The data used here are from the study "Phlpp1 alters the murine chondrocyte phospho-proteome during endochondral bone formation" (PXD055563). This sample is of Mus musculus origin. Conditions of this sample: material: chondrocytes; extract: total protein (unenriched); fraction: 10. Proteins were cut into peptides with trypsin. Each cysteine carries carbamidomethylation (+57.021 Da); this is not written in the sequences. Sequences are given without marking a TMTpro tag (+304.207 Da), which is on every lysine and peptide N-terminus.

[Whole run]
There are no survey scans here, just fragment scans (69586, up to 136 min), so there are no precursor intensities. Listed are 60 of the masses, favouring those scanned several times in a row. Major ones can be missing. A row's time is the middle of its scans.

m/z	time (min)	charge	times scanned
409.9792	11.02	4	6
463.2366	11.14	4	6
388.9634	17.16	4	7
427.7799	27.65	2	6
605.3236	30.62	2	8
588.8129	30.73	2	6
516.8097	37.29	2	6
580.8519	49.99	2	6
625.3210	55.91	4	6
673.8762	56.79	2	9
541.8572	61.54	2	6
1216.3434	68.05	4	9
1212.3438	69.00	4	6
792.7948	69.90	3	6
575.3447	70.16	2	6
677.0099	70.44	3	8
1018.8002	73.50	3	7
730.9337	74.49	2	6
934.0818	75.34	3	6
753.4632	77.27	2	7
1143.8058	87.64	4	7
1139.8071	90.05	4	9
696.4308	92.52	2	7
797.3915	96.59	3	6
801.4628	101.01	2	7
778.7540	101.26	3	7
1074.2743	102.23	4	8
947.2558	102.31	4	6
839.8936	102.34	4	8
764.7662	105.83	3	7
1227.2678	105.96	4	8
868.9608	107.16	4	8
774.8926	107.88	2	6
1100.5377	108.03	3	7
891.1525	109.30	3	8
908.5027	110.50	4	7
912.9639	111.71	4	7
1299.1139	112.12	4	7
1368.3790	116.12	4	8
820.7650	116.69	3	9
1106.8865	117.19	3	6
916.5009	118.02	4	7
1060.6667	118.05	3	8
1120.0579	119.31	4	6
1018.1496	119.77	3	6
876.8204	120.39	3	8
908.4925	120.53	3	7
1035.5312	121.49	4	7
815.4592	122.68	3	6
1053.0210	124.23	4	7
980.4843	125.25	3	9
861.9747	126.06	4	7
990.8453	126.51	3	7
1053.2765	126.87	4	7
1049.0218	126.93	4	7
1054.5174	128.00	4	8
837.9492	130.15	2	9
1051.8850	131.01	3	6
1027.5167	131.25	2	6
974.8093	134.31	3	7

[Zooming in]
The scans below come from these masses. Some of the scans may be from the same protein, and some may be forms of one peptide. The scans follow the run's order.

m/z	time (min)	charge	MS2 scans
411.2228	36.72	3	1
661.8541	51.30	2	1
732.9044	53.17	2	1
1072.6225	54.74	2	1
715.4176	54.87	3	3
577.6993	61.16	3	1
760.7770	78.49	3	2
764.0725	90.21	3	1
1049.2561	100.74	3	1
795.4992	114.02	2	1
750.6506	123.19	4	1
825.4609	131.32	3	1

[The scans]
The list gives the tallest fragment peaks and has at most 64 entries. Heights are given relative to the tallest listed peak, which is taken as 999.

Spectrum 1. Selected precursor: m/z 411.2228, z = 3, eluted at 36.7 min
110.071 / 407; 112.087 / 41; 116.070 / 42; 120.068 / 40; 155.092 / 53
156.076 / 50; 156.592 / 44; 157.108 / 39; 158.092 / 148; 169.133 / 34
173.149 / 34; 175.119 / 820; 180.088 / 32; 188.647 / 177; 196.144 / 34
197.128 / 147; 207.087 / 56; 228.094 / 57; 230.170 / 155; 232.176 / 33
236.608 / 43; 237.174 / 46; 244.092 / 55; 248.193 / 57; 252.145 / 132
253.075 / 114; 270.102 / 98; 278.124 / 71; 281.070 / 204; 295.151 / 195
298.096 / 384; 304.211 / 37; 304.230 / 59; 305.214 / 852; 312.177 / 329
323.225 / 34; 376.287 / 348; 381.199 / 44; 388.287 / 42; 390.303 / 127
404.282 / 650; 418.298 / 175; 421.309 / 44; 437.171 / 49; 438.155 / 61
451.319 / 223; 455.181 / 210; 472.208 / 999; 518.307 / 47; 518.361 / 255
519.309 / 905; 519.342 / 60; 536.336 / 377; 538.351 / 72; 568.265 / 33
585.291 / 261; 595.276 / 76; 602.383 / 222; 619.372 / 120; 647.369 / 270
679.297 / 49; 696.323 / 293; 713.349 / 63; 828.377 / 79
Labelled peaks:
imm(H)	110.071
imm(R-NH3)	112.087
y2++	156.592
y1-H2O	157.108
y1-NH3	158.092
y1	175.119
y3-NH3++	228.094
y3++	236.608
int(DQ)	244.092
int(CH-CO)	270.102
y2-NH3	295.151
int(CH)	298.096
intact tag	305.214
y2	312.177
a1	376.287
b1	404.282
y3-NH3	455.181
y3	472.208
b2	519.309
y4-NH3	568.265
y4	585.291
a3	619.372
b3	647.369
y5-NH3	696.323
y5	713.349
y6	828.377
Matches:
- VDQICHR | near certain
Protein: SUMO-activating enzyme subunit 1 (Sae1, Q9R1T2)

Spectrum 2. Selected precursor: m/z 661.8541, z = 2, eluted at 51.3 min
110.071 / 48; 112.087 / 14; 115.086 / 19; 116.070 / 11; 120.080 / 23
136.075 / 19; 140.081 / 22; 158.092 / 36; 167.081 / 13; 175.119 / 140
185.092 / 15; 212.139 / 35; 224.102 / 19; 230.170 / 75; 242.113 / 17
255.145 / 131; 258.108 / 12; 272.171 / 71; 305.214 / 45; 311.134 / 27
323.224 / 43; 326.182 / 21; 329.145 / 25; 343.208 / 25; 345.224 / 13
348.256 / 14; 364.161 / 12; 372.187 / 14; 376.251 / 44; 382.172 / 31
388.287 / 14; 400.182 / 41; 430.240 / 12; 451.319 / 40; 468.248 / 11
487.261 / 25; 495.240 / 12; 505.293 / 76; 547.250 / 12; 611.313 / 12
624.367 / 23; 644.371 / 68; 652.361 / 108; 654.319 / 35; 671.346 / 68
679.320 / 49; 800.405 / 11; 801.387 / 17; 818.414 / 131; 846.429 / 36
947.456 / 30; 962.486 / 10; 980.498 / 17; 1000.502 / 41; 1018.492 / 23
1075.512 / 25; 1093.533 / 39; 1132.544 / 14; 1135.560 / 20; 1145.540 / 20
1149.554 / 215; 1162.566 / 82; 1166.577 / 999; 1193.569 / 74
Labelled peaks:
imm(R-NH3)	112.087
imm(F)	120.080
y1-NH3	158.092
y1	175.119
int(PSG-H2O)	224.102
int(PSG)	242.113
y2-NH3	255.145
y2	272.171
intact tag	305.214
y3-NH3	326.182
int(PSGS)	329.145
y3	343.208
a1	348.256
b1	376.251
int(PSGSA)	400.182
y4	430.240
y5	487.261
b2	505.293
a3	624.367
b3	652.361
y7-NH3	654.319
y7	671.346
y8-H2O	800.405
y8-NH3	801.387
y8	818.414
y9	947.456
b7-H2O	962.486
b7	980.498
Matches:
- AEFPSGSAPR | near certain
Protein: Protocadherin gamma-C3 (Pcdhgc3, Q91XX1)

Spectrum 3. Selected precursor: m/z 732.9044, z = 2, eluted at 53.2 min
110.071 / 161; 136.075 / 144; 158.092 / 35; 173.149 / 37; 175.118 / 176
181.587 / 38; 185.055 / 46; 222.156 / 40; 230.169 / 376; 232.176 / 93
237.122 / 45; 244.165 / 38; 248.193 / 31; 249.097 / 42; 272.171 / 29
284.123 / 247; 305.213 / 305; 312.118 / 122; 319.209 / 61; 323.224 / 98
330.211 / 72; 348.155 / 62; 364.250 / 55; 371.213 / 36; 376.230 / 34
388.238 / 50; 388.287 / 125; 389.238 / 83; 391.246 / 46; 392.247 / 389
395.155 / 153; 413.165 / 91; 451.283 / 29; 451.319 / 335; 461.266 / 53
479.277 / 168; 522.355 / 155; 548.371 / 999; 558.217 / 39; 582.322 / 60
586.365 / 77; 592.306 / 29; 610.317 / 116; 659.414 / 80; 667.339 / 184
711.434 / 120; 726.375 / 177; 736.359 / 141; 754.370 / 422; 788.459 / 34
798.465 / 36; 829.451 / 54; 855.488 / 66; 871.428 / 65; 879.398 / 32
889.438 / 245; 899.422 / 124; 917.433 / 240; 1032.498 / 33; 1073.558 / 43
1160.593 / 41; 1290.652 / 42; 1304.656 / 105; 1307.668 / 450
Labelled peaks:
imm(Y)	136.075
intact tag	305.213
int(SYP)	348.155
a1	364.250
b1	392.247
a2	451.283
y1	451.319
b2-H2O	461.266
b2	479.277
y2	548.371
a3	582.322
b3-H2O	592.306
b3	610.317
b4	667.339
y3	711.434
a5	726.375
b5-H2O	736.359
b5	754.370
y4	798.465
y5	855.488
a6	889.438
b6-H2O	899.422
b6	917.433
y7	1073.558
Matches:
- SSMGSYPK | near certain
Protein: Transcription factor A, mitochondrial (Tfam, P40630)

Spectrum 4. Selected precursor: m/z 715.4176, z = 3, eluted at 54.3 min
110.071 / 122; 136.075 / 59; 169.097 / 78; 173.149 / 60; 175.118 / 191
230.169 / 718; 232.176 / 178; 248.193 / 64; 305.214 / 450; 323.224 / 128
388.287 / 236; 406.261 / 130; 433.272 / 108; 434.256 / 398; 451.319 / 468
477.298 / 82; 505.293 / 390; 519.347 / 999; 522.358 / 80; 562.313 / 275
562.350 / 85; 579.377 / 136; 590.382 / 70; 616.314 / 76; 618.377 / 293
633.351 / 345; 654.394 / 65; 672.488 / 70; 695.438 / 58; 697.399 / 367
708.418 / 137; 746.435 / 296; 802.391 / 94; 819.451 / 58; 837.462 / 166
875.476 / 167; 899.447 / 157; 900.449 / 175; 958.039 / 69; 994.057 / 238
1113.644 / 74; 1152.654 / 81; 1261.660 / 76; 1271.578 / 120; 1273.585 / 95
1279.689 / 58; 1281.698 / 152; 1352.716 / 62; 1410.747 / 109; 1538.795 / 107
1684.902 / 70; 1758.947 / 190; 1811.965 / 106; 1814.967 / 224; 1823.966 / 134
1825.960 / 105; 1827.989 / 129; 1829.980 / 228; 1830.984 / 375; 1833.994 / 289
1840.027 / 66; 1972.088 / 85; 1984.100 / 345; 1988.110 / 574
Labelled peaks:
intact tag	305.214
a1	406.261
b1	434.256
y1	451.319
a2	477.298
b2	505.293
y2-NH3	562.350
y2	579.377
a3	590.382
b3	618.377
b6++	654.394
y3	708.418
b4	746.435
y4-H2O	819.451
y4	837.462
b5	875.476
Matches:
- EALQEKEEQK | near certain
Protein: Splicing factor 3B subunit 2 (Sf3b2, Q3UJB0)
Probable second peptide in the scan: QEAPAAGGEEPWGQQQR, 3+, precursor 715.02. Ions: y1 175.118, b2 562.313, y5 616.314, b3 633.351, y6 802.391, y7 899.447, y11 1271.578

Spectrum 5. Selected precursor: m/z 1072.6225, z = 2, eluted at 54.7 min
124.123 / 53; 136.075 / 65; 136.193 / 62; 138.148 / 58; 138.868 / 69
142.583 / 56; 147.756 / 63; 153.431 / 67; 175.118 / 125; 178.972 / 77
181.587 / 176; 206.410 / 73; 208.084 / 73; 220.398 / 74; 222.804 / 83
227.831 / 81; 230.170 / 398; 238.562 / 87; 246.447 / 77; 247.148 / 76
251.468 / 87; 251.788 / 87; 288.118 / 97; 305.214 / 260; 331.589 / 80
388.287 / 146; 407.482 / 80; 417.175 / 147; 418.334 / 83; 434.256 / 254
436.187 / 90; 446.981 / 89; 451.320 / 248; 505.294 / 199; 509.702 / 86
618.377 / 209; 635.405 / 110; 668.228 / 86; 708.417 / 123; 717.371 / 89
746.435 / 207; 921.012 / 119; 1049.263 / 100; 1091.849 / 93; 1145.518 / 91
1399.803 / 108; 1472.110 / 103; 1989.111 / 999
Same neutral mass as scan 4, at another charge and at about the same time. Recurring here: that scan's b1, b2, b3, b4, y1 and y3.
Labelled peaks:
intact tag	305.214
b1	434.256
y1	451.320
b2	505.294
b3	618.377
y3	708.417
b4	746.435
Matches:
- EALQEKEEQK | near certain
Protein: Splicing factor 3B subunit 2 (Sf3b2, Q3UJB0)

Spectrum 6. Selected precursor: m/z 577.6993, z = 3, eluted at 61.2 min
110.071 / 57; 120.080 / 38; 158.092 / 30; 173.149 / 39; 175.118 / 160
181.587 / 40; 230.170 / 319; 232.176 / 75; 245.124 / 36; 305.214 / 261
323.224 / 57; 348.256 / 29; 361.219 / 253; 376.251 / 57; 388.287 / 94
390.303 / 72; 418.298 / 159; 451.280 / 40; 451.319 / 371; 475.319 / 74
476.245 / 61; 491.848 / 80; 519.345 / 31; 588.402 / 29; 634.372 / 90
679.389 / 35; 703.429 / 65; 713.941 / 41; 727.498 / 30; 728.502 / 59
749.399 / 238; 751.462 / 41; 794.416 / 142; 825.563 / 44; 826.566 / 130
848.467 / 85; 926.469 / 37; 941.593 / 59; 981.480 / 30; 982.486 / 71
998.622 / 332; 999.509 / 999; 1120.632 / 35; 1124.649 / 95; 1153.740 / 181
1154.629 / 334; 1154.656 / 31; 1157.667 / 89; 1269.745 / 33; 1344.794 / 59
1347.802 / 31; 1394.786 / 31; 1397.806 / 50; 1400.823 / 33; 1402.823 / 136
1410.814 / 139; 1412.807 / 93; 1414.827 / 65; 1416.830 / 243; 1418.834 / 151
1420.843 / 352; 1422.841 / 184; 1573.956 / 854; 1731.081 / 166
Labelled peaks:
intact tag	305.214
a1	390.303
b1	418.298
y1	451.319
y3++	491.848
b2	519.345
b3	634.372
b4	749.399
b5	848.467
precursor	1731.081
Matches:
- LTDDVKK | very likely
Protein: Splicing factor 3B subunit 2 (Sf3b2, Q3UJB0)

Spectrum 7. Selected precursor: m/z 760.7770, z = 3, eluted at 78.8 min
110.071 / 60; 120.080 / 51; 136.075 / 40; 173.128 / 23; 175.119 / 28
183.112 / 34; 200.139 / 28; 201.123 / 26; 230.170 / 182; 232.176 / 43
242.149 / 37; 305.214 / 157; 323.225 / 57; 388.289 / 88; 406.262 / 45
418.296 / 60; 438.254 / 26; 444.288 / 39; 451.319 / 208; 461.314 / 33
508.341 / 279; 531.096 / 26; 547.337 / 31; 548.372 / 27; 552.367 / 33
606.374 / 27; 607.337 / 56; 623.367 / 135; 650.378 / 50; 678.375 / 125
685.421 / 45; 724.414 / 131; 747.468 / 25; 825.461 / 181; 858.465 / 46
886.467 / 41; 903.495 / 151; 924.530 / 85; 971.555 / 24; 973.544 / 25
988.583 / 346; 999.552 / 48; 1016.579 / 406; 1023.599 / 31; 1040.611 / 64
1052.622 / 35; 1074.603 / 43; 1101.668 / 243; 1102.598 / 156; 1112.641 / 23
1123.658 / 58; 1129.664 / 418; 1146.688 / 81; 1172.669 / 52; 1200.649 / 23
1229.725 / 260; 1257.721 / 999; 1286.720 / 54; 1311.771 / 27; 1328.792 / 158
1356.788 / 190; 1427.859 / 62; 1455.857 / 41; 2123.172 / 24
Labelled peaks:
int(SL-CO)	173.128
int(SL-H2O)	183.112
int(SL)	201.123
int(IQ)	242.149
intact tag	305.214
y1	451.319
b1	461.314
y2	508.341
y15+++	607.337
y3	623.367
y4	724.414
y5	825.461
b6-NH3	886.467
b6	903.495
y6	924.530
a7	988.583
b7-NH3	999.552
b7	1016.579
y7	1023.599
a8	1101.668
b8-NH3	1112.641
b8	1129.664
a9	1229.725
b9	1257.721
a10	1328.792
b10	1356.788
a11	1427.859
b11	1455.857
Matches:
- RPNSGSLIQVVTTDGK | near certain
Protein: Dihydropteridine reductase (Qdpr, Q8BVI4)

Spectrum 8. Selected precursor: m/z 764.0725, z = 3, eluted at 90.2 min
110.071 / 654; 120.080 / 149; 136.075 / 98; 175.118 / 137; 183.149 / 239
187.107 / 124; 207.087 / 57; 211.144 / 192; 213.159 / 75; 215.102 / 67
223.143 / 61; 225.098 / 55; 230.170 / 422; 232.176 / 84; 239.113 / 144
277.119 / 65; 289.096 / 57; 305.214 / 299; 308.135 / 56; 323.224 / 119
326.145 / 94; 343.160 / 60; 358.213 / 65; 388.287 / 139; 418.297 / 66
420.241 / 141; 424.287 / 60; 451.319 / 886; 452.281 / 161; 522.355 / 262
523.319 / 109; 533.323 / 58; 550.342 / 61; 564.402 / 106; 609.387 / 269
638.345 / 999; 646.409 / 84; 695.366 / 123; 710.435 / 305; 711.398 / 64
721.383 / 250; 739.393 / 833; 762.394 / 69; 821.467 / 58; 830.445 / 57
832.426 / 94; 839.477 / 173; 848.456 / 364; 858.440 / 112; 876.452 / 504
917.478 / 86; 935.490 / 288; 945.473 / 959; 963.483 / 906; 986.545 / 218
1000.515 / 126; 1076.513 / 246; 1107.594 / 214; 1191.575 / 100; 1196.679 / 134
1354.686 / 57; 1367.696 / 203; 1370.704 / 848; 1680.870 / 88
Labelled peaks:
imm(H)	110.071
imm(F)	120.080
int(PL-CO)	183.149
int(HS-H2O)	207.087
int(PL)	211.144
int(HS)	225.098
int(TH)	239.113
int(FE)	277.119
intact tag	305.214
int(THS-H2O)	308.135
int(THS)	326.145
int(PLF)	358.213
y5++	420.241
a1	424.287
y1	451.319
b1	452.281
y2	522.355
b2	523.319
y3	609.387
b3	638.345
y4	710.435
a4	711.398
b4-H2O	721.383
b4	739.393
y5-H2O	821.467
y5	839.477
a5	848.456
b5-H2O	858.440
b5	876.452
a6	935.490
b6-H2O	945.473
b6	963.483
y6	986.545
b7-H2O	1076.513
b8	1191.575
y8	1196.679
Matches:
- FADTHSMPLFETSAK | near certain
Protein: Ras-related protein Rab-33B (Rab33b, O35963)

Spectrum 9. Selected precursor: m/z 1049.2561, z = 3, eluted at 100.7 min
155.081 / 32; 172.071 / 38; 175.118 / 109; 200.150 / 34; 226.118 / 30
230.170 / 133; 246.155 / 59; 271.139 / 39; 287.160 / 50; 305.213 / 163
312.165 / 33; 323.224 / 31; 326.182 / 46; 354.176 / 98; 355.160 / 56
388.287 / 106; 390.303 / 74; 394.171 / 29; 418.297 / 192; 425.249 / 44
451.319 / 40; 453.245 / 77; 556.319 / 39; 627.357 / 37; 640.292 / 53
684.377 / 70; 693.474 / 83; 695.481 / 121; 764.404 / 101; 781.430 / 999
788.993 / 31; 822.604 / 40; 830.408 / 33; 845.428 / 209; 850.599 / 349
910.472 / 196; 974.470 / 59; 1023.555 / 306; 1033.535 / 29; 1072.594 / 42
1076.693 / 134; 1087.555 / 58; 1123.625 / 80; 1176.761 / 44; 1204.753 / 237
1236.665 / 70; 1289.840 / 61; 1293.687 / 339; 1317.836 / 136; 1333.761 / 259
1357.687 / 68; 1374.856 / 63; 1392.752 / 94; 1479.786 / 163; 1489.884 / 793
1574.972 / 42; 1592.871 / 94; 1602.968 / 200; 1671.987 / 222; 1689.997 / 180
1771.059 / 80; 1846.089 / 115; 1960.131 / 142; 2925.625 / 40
Labelled peaks:
int(PG)	155.081
int(GN)	172.071
y1	175.118
int(PGA)	226.118
y2	246.155
int(VGN)	271.139
intact tag	305.213
int(PGAGA)	354.176
int(PEQ)	355.160
a1	390.303
b1	418.297
int(PGAGAV)	453.245
y6-CH4SO	556.319
y7-CH4SO	627.357
int(PEQLGD)	640.292
y8-CH4SO	684.377
y9-CH4SO	781.430
a2	822.604
y9	845.428
b2	850.599
y10-CH4SO	910.472
y10	974.470
y11-CH4SO	1023.555
b4	1076.693
y11	1087.555
a5	1176.761
b5	1204.753
y13-CH4SO	1236.665
a6	1289.840
y14-CH4SO	1293.687
b6	1317.836
y14	1357.687
b7	1374.856
y15-CH4SO	1392.752
y16-CH4SO	1479.786
b8	1489.884
a9	1574.972
y17-CH4SO	1592.871
b9	1602.968
b10-H2O	1671.987
b10	1689.997
b11-H2O	1771.059
b12	1846.089
b13	1960.131
Matches:
- LKPEQLGDISVGNVLEPGAGAVM[+15.9949]AR | near certain
Protein: 3-ketoacyl-CoA thiolase A, peroxisomal (Acaa1a, Q921H8)

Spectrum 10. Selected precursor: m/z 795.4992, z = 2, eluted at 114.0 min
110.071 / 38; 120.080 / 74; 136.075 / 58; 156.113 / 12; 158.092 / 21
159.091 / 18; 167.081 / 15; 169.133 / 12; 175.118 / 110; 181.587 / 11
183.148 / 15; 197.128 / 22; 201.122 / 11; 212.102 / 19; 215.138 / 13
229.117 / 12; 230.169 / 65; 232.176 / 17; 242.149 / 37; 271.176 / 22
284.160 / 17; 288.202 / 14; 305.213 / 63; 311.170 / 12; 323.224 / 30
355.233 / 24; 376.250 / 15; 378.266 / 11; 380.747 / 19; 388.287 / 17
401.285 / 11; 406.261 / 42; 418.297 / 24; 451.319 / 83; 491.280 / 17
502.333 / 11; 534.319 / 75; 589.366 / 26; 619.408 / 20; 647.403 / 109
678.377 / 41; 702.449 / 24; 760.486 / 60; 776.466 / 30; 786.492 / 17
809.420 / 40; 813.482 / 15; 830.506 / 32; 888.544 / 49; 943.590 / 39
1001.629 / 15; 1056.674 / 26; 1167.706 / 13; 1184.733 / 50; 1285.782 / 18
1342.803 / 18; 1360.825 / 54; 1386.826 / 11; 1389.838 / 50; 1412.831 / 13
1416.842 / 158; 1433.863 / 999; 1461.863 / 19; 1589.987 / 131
Labelled peaks:
y1-NH3	158.092
y1	175.118
y2-NH3	271.176
y2	288.202
intact tag	305.213
int(QLI)	355.233
a1	378.266
y3	401.285
b1	406.261
y4	502.333
b2	534.319
y5	589.366
a3	619.408
b3	647.403
y6	702.449
b4	760.486
precursor-H2O++	786.492
y7-NH3	813.482
y7	830.506
b5	888.544
y8	943.590
b6	1001.629
y9	1056.674
y10-NH3	1167.706
y10	1184.733
precursor	1589.987
Matches:
- TQLIQLSTLLR | near certain
Protein: TBC1 domain family member 15 (Tbc1d15, Q9CXF4)

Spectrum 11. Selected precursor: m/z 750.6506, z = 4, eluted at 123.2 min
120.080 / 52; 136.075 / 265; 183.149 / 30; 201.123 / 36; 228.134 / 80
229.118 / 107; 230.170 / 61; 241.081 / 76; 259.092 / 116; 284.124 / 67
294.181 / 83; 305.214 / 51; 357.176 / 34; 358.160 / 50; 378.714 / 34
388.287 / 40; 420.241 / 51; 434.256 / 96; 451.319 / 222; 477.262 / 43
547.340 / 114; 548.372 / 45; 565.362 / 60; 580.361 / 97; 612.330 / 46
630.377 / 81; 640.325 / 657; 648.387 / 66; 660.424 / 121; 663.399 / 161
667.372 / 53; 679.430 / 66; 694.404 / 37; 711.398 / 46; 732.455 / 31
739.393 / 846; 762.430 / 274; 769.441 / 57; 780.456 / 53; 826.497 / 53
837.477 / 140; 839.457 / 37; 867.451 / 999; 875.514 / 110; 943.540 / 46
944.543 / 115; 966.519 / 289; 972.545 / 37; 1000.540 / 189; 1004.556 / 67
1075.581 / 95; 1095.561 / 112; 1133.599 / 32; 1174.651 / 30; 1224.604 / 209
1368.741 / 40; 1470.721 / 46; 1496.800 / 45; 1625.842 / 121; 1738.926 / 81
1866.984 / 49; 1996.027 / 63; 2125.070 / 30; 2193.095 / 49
Labelled peaks:
imm(F)	120.080
intact tag	305.214
int(NLE)	357.176
b1	434.256
y1	451.319
b2	547.340
y2	565.362
b3-H2O	630.377
b3	648.387
y3	694.404
b4	762.430
b5	875.514
b6	1004.556
b7	1133.599
y8	1368.741
y9	1496.800
y10	1625.842
y11	1738.926
y12	1866.984
y13	1996.027
y14	2125.070
b15	2193.095
Matches:
- EITNLEEQLEQFREELENK | near certain
Protein: A-kinase anchor protein 9 (Akap9, Q70FJ1)

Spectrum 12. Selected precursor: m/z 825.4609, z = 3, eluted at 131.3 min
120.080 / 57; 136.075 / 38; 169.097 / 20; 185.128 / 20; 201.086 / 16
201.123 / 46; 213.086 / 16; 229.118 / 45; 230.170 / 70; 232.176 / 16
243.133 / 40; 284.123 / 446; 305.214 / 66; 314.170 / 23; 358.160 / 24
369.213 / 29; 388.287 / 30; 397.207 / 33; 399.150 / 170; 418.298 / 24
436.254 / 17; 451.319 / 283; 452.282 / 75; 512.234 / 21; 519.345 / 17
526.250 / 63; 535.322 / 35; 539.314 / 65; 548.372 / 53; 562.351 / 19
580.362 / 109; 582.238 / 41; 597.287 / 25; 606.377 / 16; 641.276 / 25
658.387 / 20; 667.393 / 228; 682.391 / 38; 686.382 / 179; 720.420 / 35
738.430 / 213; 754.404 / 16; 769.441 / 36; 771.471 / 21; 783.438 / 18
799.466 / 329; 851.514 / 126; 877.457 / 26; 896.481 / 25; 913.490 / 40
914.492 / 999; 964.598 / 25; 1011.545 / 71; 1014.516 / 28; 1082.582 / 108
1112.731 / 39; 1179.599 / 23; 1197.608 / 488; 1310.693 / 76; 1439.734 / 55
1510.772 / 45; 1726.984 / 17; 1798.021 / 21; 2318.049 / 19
Labelled peaks:
imm(F)	120.080
int(PA)	169.097
int(AI)	185.128
int(EA)	201.086
int(ID-CO)	201.123
int(DP)	213.086
int(ID)	229.118
int(IE)	243.133
int(DPA)	284.123
intact tag	305.214
int(IEA)	314.170
int(DIE)	358.160
int(IDPA)	397.207
int(DPAD)	399.150
y1	451.319
b1	452.282
int(PADIE)	526.250
b2	539.314
y2-H2O	562.351
y2	580.362
int(PADIEA)	597.287
a3	658.387
y3	667.393
b3	686.382
y4-H2O	720.420
y4	738.430
a4	771.471
b4	799.466
y5	851.514
b5-H2O	896.481
b5	914.492
y6	964.598
b6	1011.545
b7	1082.582
b8-H2O	1179.599
b8	1197.608
b9	1310.693
b10	1439.734
b11	1510.772
Matches:
- FSFIDPADIEAIIASEK | near certain
Protein: A-kinase anchor protein 9 (Akap9, Q70FJ1)

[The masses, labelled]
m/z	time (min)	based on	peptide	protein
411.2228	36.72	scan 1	VDQICHR	Sae1
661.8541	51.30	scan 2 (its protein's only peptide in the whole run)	AEFPSGSAPR	Pcdhgc3 (rests on one peptide)
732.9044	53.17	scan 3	SSMGSYPK	Tfam
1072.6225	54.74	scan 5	EALQEKEEQK	Sf3b2
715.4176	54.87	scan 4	EALQEKEEQK	Sf3b2
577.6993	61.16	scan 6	LTDDVKK	Sf3b2
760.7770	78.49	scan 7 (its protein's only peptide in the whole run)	RPNSGSLIQVVTTDGK	Qdpr (rests on one peptide)
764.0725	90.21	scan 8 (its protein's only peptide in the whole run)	FADTHSMPLFETSAK	Rab33b (rests on one peptide)
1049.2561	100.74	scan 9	LKPEQLGDISVGNVLEPGAGAVM[+15.9949]AR	Acaa1a
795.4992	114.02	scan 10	TQLIQLSTLLR	Tbc1d15
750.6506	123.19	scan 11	EITNLEEQLEQFREELENK	Akap9
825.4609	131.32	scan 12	FSFIDPADIEAIIASEK	Akap9

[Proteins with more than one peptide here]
- Scans 4, 5 and 6: 2 peptides of Splicing factor 3B subunit 2 (Sf3b2, Q3UJB0). These scans cover residues 378-384 and 521-530 of its 878 residues.
- Scans 11 and 12: 2 peptides of A-kinase anchor protein 9 (Akap9, Q70FJ1). These scans cover residues 2164-2182 and 3526-3542 of its 3797 residues.